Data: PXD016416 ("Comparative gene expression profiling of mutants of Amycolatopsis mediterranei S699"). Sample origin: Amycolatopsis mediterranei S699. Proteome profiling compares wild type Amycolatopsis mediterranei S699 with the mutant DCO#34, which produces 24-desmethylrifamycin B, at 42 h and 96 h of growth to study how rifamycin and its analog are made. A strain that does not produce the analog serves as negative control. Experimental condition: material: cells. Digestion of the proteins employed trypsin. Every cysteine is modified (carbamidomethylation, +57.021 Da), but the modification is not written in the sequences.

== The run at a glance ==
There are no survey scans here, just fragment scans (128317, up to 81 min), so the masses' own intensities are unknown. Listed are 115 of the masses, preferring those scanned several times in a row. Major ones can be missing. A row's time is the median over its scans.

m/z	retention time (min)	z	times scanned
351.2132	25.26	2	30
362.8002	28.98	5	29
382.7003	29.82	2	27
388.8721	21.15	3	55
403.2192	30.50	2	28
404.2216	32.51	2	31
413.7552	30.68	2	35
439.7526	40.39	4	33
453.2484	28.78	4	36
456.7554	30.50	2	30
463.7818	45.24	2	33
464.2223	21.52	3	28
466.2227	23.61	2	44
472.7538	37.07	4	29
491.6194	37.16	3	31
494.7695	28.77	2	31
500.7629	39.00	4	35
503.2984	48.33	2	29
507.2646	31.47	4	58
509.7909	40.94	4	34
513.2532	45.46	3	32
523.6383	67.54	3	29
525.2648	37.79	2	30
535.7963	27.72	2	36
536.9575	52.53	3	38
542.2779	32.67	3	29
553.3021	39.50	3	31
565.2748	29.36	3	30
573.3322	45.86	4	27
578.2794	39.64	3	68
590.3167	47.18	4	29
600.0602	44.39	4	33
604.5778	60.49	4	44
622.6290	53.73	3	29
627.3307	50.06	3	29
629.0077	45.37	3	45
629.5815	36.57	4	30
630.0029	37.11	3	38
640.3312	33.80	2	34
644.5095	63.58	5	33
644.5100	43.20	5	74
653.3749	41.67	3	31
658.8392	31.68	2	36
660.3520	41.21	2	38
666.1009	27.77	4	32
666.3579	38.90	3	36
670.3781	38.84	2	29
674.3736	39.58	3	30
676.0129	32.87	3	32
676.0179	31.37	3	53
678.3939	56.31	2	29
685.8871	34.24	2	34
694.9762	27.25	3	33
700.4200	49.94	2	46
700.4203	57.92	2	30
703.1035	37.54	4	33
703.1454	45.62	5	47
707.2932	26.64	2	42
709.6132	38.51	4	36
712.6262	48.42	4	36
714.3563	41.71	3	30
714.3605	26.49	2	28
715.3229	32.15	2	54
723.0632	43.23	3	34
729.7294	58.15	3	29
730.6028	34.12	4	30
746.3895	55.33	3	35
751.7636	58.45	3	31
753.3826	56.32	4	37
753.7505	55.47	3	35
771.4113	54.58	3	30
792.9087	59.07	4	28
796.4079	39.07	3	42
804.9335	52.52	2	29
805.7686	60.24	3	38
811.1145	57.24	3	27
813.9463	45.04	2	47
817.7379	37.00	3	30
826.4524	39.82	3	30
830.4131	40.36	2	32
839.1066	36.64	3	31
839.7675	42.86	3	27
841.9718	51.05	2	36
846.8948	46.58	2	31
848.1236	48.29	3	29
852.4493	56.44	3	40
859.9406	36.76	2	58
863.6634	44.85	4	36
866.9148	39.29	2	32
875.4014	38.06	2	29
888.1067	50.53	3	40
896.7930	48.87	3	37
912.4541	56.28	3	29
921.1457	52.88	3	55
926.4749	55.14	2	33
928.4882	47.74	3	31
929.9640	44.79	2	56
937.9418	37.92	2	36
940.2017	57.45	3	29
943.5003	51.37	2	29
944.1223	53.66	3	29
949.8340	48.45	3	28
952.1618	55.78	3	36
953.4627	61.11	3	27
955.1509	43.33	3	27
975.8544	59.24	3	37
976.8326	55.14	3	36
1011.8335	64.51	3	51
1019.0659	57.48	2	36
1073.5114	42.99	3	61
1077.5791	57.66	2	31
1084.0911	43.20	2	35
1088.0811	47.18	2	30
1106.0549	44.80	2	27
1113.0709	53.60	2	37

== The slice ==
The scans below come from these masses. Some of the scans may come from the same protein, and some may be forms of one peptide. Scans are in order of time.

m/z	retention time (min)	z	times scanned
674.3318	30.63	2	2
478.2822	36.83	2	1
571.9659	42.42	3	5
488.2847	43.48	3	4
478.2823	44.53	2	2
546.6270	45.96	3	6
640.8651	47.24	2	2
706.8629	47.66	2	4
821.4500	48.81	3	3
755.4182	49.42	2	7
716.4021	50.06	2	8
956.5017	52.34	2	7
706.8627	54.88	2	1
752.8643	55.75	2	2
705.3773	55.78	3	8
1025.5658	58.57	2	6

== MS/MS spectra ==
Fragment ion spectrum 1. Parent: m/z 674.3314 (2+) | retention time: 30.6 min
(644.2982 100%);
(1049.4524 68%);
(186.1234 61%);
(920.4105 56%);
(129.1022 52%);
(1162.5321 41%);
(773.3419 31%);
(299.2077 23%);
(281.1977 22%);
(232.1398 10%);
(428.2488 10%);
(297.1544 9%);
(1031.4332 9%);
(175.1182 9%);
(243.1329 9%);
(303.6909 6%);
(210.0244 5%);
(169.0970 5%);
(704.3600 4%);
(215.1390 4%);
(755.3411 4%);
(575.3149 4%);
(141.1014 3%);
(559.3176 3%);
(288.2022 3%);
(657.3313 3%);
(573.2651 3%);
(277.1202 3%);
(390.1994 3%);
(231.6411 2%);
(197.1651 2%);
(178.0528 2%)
Labelled peaks:
169.0970	b2-NH3
175.1182	y1
186.1234	b2
215.1390	internal IE-CO
232.1398	y2
243.1329	internal IE
277.1202	internal EF
281.1977	b3-H2O
299.2077	b3
390.1994	internal IEF
428.2488	b4
575.3149	b5
644.2982	y6
704.3600	b6
773.3419	y7
920.4105	y8
1031.4332	y9-H2O
1049.4524	y9
1162.5321	y10
First choice: GKIEFEPGEEGR
Reliability: very strong
Protein: Magnesium chelatase subunit ChlI (RAM_25115, A0A9R0NZH4)

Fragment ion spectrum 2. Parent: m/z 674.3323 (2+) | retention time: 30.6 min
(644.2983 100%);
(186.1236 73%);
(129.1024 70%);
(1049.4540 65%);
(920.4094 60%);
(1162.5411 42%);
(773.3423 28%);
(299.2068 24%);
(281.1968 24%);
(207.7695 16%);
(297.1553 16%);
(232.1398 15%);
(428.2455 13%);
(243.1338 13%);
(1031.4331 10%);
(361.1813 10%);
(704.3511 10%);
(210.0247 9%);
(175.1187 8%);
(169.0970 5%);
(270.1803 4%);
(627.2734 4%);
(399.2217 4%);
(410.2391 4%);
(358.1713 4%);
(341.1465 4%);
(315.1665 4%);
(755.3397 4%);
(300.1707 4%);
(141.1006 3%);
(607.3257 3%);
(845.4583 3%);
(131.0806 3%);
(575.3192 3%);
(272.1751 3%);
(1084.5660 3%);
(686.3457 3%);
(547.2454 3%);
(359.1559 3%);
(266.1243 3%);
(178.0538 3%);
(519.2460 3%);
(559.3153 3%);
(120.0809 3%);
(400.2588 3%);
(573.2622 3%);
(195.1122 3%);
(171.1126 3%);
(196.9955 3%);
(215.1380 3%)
The same precursor as scan 1 and at about the same time. Recurring here: that scan's b5, y1, y2, y6, y7, y8, y9 and y10.
Labelled peaks:
120.0809	immonium F
169.0970	b2-NH3
175.1187	y1
186.1236	b2
215.1380	internal IE-CO
232.1398	y2
243.1338	internal IE
281.1968	b3-H2O
299.2068	b3
361.1813	y3
410.2391	b4-H2O
428.2455	b4
519.2460	internal IEFE
547.2454	y5
573.2622	y10-NH3^2
575.3192	b5
627.2734	y6-NH3
644.2983	y6
686.3457	b6-H2O
773.3423	y7
920.4094	y8
1031.4331	y9-H2O
1049.4540	y9
1162.5411	y10
First choice: GKIEFEPGEEGR
Reliability: very strong
Protein: Magnesium chelatase subunit ChlI (RAM_25115, A0A9R0NZH4)

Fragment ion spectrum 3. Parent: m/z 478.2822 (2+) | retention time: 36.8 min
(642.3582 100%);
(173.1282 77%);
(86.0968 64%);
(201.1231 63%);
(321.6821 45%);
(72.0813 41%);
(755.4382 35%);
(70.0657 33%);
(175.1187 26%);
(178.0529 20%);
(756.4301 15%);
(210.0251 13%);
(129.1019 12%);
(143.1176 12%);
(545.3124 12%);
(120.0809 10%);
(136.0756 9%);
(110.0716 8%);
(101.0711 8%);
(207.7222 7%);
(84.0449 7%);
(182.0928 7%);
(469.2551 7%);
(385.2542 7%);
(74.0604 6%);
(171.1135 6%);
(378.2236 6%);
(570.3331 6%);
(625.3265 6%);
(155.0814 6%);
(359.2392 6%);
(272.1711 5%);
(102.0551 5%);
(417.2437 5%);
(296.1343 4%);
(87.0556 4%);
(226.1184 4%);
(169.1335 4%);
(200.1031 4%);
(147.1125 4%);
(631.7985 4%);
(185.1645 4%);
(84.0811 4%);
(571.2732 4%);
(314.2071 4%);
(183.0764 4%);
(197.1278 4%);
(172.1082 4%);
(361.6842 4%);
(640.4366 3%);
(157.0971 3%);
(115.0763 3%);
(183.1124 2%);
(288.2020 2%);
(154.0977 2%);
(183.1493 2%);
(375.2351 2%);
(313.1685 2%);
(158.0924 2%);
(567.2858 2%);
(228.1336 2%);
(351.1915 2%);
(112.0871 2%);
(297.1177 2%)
Labelled peaks:
70.0657	immonium P
72.0813	immonium V
74.0604	a1
84.0449	immonium E-H2O
86.0968	immonium L/I
101.0711	immonium Q
102.0551	immonium E
112.0871	immonium R-NH3
158.0924	y1-NH3
173.1282	a2
175.1187	y1
183.1124	b2-H2O
201.1231	b2
226.1184	internal PQ
313.1685	y5-NH3^2
314.2071	b3
321.6821	y5^2
378.2236	y6^2
417.2437	y3
625.3265	y5-NH3
642.3582	y5
755.4382	y6
First choice: TVLPQLER
Reliability: very strong
Protein: Magnesium chelatase subunit ChlI (RAM_25115, A0A9R0NZH4)

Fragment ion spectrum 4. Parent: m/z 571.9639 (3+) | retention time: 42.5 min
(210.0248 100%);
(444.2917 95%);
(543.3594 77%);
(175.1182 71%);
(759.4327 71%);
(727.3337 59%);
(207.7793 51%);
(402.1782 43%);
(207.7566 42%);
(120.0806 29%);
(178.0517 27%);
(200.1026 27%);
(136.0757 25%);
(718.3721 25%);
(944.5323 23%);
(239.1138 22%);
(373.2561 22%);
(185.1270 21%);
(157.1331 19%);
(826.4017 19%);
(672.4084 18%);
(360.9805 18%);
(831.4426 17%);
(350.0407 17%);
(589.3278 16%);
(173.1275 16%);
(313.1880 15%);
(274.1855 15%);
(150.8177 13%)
Labelled peaks:
136.0757	immonium Y
175.1182	y1
239.1138	b2
274.1855	y2
373.2561	y3
402.1782	b3
444.2917	y4
543.3594	y5
672.4084	y6
727.3337	b6
759.4327	y7
826.4017	b7
First choice: THYPLDVESEVAVVR
Reliability: very strong
Protein: Magnesium chelatase subunit ChlI (RAM_25115, A0A9R0NZH4)

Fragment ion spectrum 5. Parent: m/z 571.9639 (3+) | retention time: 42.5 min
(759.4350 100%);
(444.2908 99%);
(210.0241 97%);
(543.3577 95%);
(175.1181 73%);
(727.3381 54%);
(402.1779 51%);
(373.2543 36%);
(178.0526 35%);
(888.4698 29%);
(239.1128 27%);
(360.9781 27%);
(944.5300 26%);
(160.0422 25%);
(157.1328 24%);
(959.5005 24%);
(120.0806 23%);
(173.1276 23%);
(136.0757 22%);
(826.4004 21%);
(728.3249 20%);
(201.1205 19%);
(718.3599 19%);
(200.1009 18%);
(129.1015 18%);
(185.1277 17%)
The same precursor as scan 4 and at about the same time. Recurring here: scan 4's b3, b6, b7, y1, y3, y4, y5 and y7.
Labelled peaks:
136.0757	immonium Y
175.1181	y1
239.1128	b2
373.2543	y3
402.1779	b3
444.2908	y4
543.3577	y5
727.3381	b6
759.4350	y7
826.4004	b7
888.4698	y8
First choice: THYPLDVESEVAVVR
Reliability: very strong
Protein: Magnesium chelatase subunit ChlI (RAM_25115, A0A9R0NZH4)

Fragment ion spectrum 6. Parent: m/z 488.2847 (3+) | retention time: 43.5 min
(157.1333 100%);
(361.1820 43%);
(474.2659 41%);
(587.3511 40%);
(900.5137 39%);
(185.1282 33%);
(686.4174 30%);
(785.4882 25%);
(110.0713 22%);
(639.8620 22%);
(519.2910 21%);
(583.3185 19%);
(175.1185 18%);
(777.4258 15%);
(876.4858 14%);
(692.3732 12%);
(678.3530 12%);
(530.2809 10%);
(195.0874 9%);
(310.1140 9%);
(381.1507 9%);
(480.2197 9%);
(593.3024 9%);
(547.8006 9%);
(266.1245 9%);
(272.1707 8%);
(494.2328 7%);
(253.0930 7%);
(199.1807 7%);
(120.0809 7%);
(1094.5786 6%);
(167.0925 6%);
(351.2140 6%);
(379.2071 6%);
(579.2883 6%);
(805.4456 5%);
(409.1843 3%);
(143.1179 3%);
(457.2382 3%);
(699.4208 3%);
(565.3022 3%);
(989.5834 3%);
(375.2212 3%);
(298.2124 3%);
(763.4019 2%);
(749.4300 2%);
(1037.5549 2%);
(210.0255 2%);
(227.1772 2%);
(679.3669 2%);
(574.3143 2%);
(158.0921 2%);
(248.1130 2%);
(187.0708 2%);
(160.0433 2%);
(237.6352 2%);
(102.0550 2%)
Labelled peaks:
102.0550	immonium E
110.0713	immonium H
157.1333	a2
158.0921	y1-NH3
167.0925	internal GH-CO
175.1185	y1
185.1282	b2
187.0708	internal GE
195.0874	internal GH
199.1807	internal LL-CO
227.1772	internal LL
237.6352	y4^2
253.0930	internal HD
266.1245	internal AGH
298.2124	b3
310.1140	internal GHD
361.1820	y3
379.2071	internal LAGH
381.1507	internal AGHD
409.1843	internal GHDV
457.2382	y4-NH3
474.2659	y4
519.2910	y9^2
547.8006	y10^2
574.3143	y11-H2O^2
583.3185	y11^2
587.3511	y5
639.8620	y12^2
678.3530	b7
686.4174	y6
749.4300	a8
777.4258	b8
785.4882	y7
876.4858	b9
900.5137	y8
989.5834	b10
1094.5786	y10
First choice: ALLAGHDVVLLGER
Reliability: very strong
Protein: Magnesium chelatase subunit ChlI (RAM_25115, A0A9R0NZH4)

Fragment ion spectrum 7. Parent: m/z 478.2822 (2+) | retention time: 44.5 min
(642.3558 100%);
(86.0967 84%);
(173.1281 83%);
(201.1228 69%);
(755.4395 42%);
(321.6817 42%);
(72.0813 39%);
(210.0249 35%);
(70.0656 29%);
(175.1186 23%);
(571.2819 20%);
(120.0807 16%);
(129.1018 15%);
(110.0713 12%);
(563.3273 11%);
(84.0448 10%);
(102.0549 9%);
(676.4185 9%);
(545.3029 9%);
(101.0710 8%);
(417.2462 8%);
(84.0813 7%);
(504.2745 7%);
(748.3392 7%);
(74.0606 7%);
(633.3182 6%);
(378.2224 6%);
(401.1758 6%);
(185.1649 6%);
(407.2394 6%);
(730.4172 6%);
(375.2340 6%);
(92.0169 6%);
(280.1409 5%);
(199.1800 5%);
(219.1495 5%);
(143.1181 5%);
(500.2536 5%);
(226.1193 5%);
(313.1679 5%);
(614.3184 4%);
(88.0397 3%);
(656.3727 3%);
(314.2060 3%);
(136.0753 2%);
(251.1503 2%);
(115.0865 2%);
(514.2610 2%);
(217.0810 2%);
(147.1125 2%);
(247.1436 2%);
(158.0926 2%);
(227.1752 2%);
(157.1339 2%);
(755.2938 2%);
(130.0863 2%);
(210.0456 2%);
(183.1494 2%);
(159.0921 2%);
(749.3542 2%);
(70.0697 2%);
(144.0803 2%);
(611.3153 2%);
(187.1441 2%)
The same precursor as scan 3, but 8 min later. The peaks in common include scan 3's b2, b3, y1, y3, y5, y5^2, y6 and y6^2.
Labelled peaks:
70.0656	immonium P
72.0813	immonium V
74.0606	a1
84.0448	immonium E-H2O
86.0967	immonium L/I
101.0710	immonium Q
102.0549	immonium E
158.0926	y1-NH3
173.1281	a2
175.1186	y1
201.1228	b2
226.1193	internal PQ
313.1679	y5-NH3^2
314.2060	b3
321.6817	y5^2
378.2224	y6^2
417.2462	y3
545.3029	y4
642.3558	y5
755.4395	y6
First choice: TVLPQLER
Reliability: very strong
Protein: Magnesium chelatase subunit ChlI (RAM_25115, A0A9R0NZH4)

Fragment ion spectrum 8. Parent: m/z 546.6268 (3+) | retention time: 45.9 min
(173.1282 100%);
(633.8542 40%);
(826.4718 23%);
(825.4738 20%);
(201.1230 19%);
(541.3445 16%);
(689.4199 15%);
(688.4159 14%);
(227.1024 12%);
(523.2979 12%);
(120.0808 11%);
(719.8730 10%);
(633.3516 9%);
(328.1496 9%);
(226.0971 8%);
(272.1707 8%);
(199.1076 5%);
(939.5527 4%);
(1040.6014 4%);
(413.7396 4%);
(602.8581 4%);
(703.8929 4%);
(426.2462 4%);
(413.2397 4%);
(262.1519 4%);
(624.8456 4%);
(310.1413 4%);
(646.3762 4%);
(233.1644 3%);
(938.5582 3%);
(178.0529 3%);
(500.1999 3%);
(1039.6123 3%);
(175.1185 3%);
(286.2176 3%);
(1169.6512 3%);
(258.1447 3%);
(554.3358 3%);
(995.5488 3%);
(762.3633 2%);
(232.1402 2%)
Labelled peaks:
120.0808	immonium F
173.1282	a2
175.1185	y1
199.1076	internal PE-CO
201.1230	b2
227.1024	internal PE
258.1447	b3
272.1707	y2
310.1413	internal PET-H2O
328.1496	internal PET
413.2397	y7^2
541.3445	y5
624.8456	y11-NH3^2
633.3516	y11^2
688.4159	y6
825.4738	y7
938.5582	y8
1039.6123	y9
First choice: SLGDPETIHFGLVPR
Reliability: very strong
Protein: Magnesium chelatase subunit ChlI (RAM_25115, A0A9R0NZH4)

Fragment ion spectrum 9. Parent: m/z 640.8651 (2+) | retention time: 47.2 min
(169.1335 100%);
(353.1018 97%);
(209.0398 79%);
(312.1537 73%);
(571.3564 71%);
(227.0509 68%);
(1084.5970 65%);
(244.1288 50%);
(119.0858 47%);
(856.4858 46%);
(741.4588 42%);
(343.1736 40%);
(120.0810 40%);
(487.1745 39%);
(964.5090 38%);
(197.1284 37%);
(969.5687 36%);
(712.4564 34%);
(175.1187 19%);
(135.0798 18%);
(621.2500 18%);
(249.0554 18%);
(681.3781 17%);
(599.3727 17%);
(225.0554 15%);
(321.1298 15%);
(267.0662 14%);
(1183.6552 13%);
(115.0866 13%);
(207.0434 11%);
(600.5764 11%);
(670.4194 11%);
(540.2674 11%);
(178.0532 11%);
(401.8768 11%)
Labelled peaks:
169.1335	a2
175.1187	y1
197.1284	b2
312.1537	b3
540.2674	b5
571.3564	y5
670.4194	y6
741.4588	y7
856.4858	y8
969.5687	y9
1084.5970	y10
1183.6552	y11
First choice: PVDLDAVPSVLR
Reliability: very strong
Protein: Magnesium chelatase subunit ChlI (RAM_25115, A0A9R0NZH4)

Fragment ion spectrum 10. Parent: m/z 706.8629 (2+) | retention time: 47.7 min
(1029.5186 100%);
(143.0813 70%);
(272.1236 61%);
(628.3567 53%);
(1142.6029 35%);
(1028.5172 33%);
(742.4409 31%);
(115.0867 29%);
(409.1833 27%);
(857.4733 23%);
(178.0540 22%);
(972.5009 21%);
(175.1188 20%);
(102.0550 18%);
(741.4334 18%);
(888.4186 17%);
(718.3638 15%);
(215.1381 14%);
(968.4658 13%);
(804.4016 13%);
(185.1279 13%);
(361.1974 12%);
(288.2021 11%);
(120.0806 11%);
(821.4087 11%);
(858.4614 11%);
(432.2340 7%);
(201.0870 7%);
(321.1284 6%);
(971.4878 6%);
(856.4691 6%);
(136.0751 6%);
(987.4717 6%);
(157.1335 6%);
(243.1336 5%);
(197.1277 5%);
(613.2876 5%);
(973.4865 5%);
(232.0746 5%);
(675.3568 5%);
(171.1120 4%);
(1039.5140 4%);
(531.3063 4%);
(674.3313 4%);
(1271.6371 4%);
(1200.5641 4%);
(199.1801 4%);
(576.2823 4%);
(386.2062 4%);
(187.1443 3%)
Labelled peaks:
102.0550	immonium E
115.0867	a2
143.0813	b2
175.1188	y1
272.1236	b3
361.1974	y2
432.2340	y3
531.3063	y4
628.3567	y5
741.4334	y6
856.4691	y7
971.4878	y8
1028.5172	y9
First choice: AAELGDDLPVAWR
Reliability: very strong
Protein: Magnesium chelatase subunit ChlI (RAM_25115, A0A9R0NZH4)

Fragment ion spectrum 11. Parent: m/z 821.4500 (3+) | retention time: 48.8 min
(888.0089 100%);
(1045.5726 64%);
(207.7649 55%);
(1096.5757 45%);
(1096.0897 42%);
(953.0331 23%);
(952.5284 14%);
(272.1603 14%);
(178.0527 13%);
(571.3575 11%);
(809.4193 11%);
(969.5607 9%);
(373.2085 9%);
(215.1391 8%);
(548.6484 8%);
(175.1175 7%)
Against scan 9, this peptide measures about 1181.61 Da heavier. Recurring here: that scan's y1, y5 and y9.
Labelled peaks:
175.1175	y1
215.1391	internal LT
272.1603	b3
373.2085	b4
571.3575	y5
888.0089	y17^2
952.5284	y18^2
953.0331	y18^2 M+1
969.5607	y9
1045.5726	y20^2
1096.0897	y21^2
First choice: SALTGEEPAVARPVDLDAVPSVLR
Reliability: strong
Protein: Magnesium chelatase subunit ChlI (RAM_25115, A0A9R0NZH4)

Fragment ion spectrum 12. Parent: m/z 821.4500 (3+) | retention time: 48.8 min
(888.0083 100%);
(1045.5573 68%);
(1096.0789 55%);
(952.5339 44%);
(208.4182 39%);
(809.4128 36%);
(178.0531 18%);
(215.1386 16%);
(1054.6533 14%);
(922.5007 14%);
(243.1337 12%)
The same precursor as scan 11 and at about the same time. Recurring here: scan 11's y17^2, y18^2, y20^2 and y21^2.
Labelled peaks:
215.1386	internal LT
888.0083	y17^2
952.5339	y18^2
1045.5573	y20^2
1096.0789	y21^2
First choice: SALTGEEPAVARPVDLDAVPSVLR
Reliability: weak
Protein: Magnesium chelatase subunit ChlI (RAM_25115, A0A9R0NZH4), if the peptide is right

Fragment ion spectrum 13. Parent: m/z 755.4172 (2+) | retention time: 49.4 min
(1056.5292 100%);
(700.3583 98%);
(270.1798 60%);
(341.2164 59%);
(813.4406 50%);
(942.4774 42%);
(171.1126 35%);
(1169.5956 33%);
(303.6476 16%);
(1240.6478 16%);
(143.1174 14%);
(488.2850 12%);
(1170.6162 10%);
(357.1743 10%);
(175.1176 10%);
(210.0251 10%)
Labelled peaks:
143.1174	a2
171.1126	b2
175.1176	y1
270.1798	b3
341.2164	b4
357.1743	internal INE
488.2850	y4
700.3583	y6
813.4406	y7
942.4774	y8
1056.5292	y9
1169.5956	y10
1240.6478	y11
First choice: GIVAINELPDLAER
Reliability: very strong
Protein: Magnesium chelatase subunit ChlI (RAM_25115, A0A9R0NZH4)

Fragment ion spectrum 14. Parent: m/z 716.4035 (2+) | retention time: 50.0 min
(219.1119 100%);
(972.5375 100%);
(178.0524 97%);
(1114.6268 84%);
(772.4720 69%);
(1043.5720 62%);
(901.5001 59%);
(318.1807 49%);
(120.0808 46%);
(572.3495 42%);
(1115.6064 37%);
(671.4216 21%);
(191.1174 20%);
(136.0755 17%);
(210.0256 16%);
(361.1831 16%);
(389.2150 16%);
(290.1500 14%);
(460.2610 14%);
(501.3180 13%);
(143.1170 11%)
Labelled peaks:
120.0808	immonium F
191.1174	a2
219.1119	b2
318.1807	b3
389.2150	b4
460.2610	b5
501.3180	y5
572.3495	y6
671.4216	y7
772.4720	y8
901.5001	y9
972.5375	y10
1043.5720	y11
1114.6268	y12
First choice: FAVAAAETVAAAALR
Reliability: very strong
Protein: Magnesium chelatase subunit ChlI (RAM_25115, A0A9R0NZH4)

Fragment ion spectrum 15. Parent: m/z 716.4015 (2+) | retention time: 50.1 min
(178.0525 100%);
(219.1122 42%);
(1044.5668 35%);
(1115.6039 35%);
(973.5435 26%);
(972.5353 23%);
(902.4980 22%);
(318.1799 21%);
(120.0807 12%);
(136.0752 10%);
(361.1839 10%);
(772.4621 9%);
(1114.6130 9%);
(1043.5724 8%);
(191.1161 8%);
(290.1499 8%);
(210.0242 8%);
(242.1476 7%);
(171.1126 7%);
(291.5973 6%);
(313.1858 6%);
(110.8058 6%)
The same precursor as scan 14 and at about the same time. Recurring here: scan 14's b2, b3, y8, y10, y11 and y12.
Labelled peaks:
120.0807	immonium F
191.1161	a2
219.1122	b2
242.1476	internal AVA
313.1858	internal AVAA
318.1799	b3
772.4621	y8
972.5353	y10
973.5435	y10 M+1
1043.5724	y11
1114.6130	y12
First choice: FAVAAAETVAAAALR
Reliability: strong
Protein: Magnesium chelatase subunit ChlI (RAM_25115, A0A9R0NZH4)

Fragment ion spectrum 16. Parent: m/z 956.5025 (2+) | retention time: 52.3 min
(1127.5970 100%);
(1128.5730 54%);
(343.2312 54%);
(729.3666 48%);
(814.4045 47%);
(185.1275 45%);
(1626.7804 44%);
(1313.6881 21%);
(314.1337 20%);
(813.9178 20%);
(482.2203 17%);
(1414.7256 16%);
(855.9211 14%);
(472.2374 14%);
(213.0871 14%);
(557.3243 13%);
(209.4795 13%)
Labelled peaks:
185.1275	b2
213.0871	internal PD
314.1337	internal TPD
343.2312	y3
557.3243	y5
729.3666	y7
813.9178	y16^2
855.9211	y17-NH3^2
1127.5970	y11
1313.6881	y13
1414.7256	y14
1626.7804	y16
First choice: LATPDTSVGDLIGDVDPVK
Reliability: strong
Protein: Magnesium chelatase subunit ChlI (RAM_25115, A0A9R0NZH4)

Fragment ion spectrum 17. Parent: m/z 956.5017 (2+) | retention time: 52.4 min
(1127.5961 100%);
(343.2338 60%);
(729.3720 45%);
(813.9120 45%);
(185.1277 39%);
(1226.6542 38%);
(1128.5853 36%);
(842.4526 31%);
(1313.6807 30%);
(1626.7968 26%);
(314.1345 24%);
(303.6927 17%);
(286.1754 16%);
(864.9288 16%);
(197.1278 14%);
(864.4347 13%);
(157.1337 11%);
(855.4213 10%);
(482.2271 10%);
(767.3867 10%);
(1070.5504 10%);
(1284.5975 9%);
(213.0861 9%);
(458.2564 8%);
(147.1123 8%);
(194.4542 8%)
Same precursor as scan 16 and at about the same time. The peaks in common include scan 16's b2, y3, y7, y11, y13, y16 and y16^2.
Labelled peaks:
147.1123	y1
157.1337	a2
185.1277	b2
197.1278	internal PV
213.0861	internal PD
286.1754	b3
314.1345	internal TPD
343.2338	y3
458.2564	y4
729.3720	y7
767.3867	b8-H2O
813.9120	y16^2
842.4526	y8
855.4213	y17-H2O^2
864.4347	y17^2
864.9288	y17^2 M+1
1070.5504	b11
1127.5961	y11
1226.6542	y12
1313.6807	y13
1626.7968	y16
First choice: LATPDTSVGDLIGDVDPVK
Reliability: very strong
Protein: Magnesium chelatase subunit ChlI (RAM_25115, A0A9R0NZH4)

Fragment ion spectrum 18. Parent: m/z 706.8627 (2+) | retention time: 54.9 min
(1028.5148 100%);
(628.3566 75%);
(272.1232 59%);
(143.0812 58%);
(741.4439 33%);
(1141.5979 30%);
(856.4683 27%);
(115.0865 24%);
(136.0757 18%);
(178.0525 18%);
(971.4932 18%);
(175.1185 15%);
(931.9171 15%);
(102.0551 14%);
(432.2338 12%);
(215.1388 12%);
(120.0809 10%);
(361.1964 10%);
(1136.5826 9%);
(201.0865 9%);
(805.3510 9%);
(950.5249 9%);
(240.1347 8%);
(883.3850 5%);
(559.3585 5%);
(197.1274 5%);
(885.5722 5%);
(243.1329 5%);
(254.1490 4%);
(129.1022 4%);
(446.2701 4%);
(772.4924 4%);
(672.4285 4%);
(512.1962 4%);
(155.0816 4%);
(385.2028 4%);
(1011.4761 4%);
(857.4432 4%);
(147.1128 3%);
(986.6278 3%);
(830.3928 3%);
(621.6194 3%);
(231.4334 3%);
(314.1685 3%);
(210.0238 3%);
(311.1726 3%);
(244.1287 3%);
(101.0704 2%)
The same precursor as scan 10, but 7 min later. Shared peaks include that scan's y1, y2, y3, y5, y6, y7, y8 and y9.
Labelled peaks:
102.0551	immonium E
115.0865	a2
143.0812	b2
175.1185	y1
197.1274	internal PV
201.0865	internal AE
215.1388	internal EL-CO
243.1329	internal EL
244.1287	a3
272.1232	b3
314.1685	internal AEL
361.1964	y2
385.2028	b4
432.2338	y3
628.3566	y5
741.4439	y6
856.4683	y7
971.4932	y8
1028.5148	y9
1141.5979	y10
First choice: AAELGDDLPVAWR
Reliability: very strong
Protein: Magnesium chelatase subunit ChlI (RAM_25115, A0A9R0NZH4)

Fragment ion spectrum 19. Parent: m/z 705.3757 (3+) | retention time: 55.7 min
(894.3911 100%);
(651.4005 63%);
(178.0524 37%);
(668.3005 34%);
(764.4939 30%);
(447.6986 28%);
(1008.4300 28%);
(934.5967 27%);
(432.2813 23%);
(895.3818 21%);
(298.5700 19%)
Labelled peaks:
447.6986	y7^2
651.4005	b6
668.3005	y5
764.4939	b7
894.3911	y7
934.5967	b9
1008.4300	y8
First choice: LPLDVLLVATANPEDYTNR
Reliability: strong
Protein: Magnesium chelatase subunit ChlI (RAM_25115, A0A9R0NZH4)

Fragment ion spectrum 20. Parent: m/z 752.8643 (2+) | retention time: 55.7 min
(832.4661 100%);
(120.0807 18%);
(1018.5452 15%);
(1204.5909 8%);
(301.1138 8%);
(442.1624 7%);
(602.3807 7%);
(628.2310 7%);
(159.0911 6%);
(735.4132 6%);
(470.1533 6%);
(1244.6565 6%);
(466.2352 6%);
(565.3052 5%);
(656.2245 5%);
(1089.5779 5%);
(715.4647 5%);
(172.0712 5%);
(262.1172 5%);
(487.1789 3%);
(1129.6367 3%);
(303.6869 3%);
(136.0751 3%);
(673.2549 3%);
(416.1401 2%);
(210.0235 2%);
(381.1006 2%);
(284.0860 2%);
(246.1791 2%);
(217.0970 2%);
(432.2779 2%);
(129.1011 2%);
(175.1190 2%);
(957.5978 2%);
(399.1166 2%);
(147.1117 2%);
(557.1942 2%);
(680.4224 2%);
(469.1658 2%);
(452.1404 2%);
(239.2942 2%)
Labelled peaks:
120.0807	immonium F
159.0911	immonium W
172.0712	b2
175.1190	y1
284.0860	b3-NH3
301.1138	b3
399.1166	b4-NH3
416.1401	b4
466.2352	y4
469.1658	b5-H2O
470.1533	b5-NH3
487.1789	b5
565.3052	y5
656.2245	b6-NH3
673.2549	b6
735.4132	y7
832.4661	y8
1018.5452	y9
1089.5779	y10
First choice: NGEDAWPGIVGFSR
Reliability: very strong
Protein: Magnesium chelatase subunit ChlI (RAM_25115, A0A9R0NZH4)
Probably mixed in: FNDGDELLGISVVK, 2+, precursor 753.39. Ions: y1 147.1117, y2 246.1791, b2 262.1172, y4 432.2779, y7 715.4647, y9 957.5978, y11 1129.6367

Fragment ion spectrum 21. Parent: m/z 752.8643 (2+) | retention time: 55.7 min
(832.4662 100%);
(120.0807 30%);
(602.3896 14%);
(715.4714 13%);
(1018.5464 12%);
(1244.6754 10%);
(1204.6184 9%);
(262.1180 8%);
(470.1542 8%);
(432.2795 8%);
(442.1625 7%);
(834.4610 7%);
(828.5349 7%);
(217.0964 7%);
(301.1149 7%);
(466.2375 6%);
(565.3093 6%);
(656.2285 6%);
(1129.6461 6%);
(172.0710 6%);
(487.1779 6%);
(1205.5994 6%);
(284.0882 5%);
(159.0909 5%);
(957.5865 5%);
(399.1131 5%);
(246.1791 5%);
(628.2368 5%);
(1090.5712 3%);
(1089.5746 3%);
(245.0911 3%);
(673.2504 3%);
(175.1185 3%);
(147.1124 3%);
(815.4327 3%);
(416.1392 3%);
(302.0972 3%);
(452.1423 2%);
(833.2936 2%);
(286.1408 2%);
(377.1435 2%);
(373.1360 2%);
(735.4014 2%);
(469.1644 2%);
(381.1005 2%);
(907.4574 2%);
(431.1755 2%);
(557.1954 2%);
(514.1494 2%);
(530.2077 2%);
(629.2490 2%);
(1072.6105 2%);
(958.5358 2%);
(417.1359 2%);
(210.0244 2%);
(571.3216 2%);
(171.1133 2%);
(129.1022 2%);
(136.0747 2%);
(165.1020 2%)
The same precursor as scan 20 and at about the same time. Recurring here: scan 20's b6, y1, y4, y5, y7, y8, y9 and y10.
Labelled peaks:
120.0807	immonium F
159.0909	immonium W
171.1133	internal GI
172.0710	b2
175.1185	y1
284.0882	b3-NH3
301.1149	b3
302.0972	internal GED
373.1360	internal GEDA
399.1131	b4-NH3
416.1392	b4
466.2375	y4
469.1644	b5-H2O
470.1542	b5-NH3
487.1779	b5
565.3093	y5
571.3216	internal PGIVGF
656.2285	b6-NH3
673.2504	b6
735.4014	y7
815.4327	y8-NH3
832.4662	y8
1018.5464	y9
1089.5746	y10
1090.5712	y10 M+1
1204.6184	y11
First choice: NGEDAWPGIVGFSR
Reliability: very strong
Protein: Magnesium chelatase subunit ChlI (RAM_25115, A0A9R0NZH4)
Probably mixed in: FNDGDELLGISVVK, 2+, precursor 753.39. Ions: y1 147.1124, y2 246.1791, b2 262.1180, b3 377.1435, y4 432.2795, y6 602.3896, y7 715.4714, y11 1129.6461, y12 1244.6754

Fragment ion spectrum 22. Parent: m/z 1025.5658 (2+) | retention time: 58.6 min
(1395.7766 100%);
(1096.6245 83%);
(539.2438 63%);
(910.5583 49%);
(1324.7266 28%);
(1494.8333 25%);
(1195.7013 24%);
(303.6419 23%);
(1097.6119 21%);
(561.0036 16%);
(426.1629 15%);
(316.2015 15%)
Labelled peaks:
426.1629	b4-NH3
539.2438	b5-NH3
910.5583	y8
1096.6245	y10
1195.7013	y11
1324.7266	y12
1395.7766	y13
1494.8333	y14
First choice: QEANLVAEVGEPLLEVLAR
Reliability: strong
Protein: Magnesium chelatase subunit ChlI (RAM_25115, A0A9R0NZH4)

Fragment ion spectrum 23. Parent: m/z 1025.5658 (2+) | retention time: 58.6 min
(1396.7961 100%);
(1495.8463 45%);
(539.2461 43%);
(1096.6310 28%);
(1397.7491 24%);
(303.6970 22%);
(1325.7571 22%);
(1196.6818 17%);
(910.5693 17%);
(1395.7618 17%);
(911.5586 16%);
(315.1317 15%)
The same precursor as scan 22 and at about the same time. The peaks in common include that scan's y8, y10 and y13.
Labelled peaks:
315.1317	internal EAN
539.2461	b5-NH3
910.5693	y8
1096.6310	y10
1395.7618	y13
First choice: QEANLVAEVGEPLLEVLAR
Reliability: weak
Protein: Magnesium chelatase subunit ChlI (RAM_25115, A0A9R0NZH4), if the peptide is right

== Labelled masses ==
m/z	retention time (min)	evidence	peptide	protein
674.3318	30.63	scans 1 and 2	GKIEFEPGEEGR	Magnesium chelatase subunit ChlI (A0A9R0NZH4)
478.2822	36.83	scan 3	TVLPQLER	Magnesium chelatase subunit ChlI (A0A9R0NZH4)
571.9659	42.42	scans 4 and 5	THYPLDVESEVAVVR	Magnesium chelatase subunit ChlI (A0A9R0NZH4)
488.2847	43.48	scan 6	ALLAGHDVVLLGER	Magnesium chelatase subunit ChlI (A0A9R0NZH4)
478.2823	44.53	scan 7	TVLPQLER	Magnesium chelatase subunit ChlI (A0A9R0NZH4)
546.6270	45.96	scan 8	SLGDPETIHFGLVPR	Magnesium chelatase subunit ChlI (A0A9R0NZH4)
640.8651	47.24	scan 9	PVDLDAVPSVLR	Magnesium chelatase subunit ChlI (A0A9R0NZH4)
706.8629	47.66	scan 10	AAELGDDLPVAWR	Magnesium chelatase subunit ChlI (A0A9R0NZH4)
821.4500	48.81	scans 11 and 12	SALTGEEPAVARPVDLDAVPSVLR	Magnesium chelatase subunit ChlI (A0A9R0NZH4)
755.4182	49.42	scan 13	GIVAINELPDLAER	Magnesium chelatase subunit ChlI (A0A9R0NZH4)
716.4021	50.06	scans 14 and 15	FAVAAAETVAAAALR	Magnesium chelatase subunit ChlI (A0A9R0NZH4)
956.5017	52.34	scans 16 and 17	LATPDTSVGDLIGDVDPVK	Magnesium chelatase subunit ChlI (A0A9R0NZH4)
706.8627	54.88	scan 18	AAELGDDLPVAWR	Magnesium chelatase subunit ChlI (A0A9R0NZH4)
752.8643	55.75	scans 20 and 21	NGEDAWPGIVGFSR	Magnesium chelatase subunit ChlI (A0A9R0NZH4)
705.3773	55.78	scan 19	LPLDVLLVATANPEDYTNR	Magnesium chelatase subunit ChlI (A0A9R0NZH4)
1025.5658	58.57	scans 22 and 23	QEANLVAEVGEPLLEVLAR	Magnesium chelatase subunit ChlI (A0A9R0NZH4)

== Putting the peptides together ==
- Scans 1, 2, 3, 4, 5, 6, 7, 8, 9, 10, 11, 13, 14, 15, 16, 17, 18, 19, 20, 21 and 22: 14 peptides of Magnesium chelatase subunit ChlI (RAM_25115, A0A9R0NZH4). These scans cover residues 39-74, 117-129, 139-157, 163-177, 181-194, 217-235, 252-285, 306-320 and 322-357 of its 465 residues. Scans 12 and 23 may belong here too.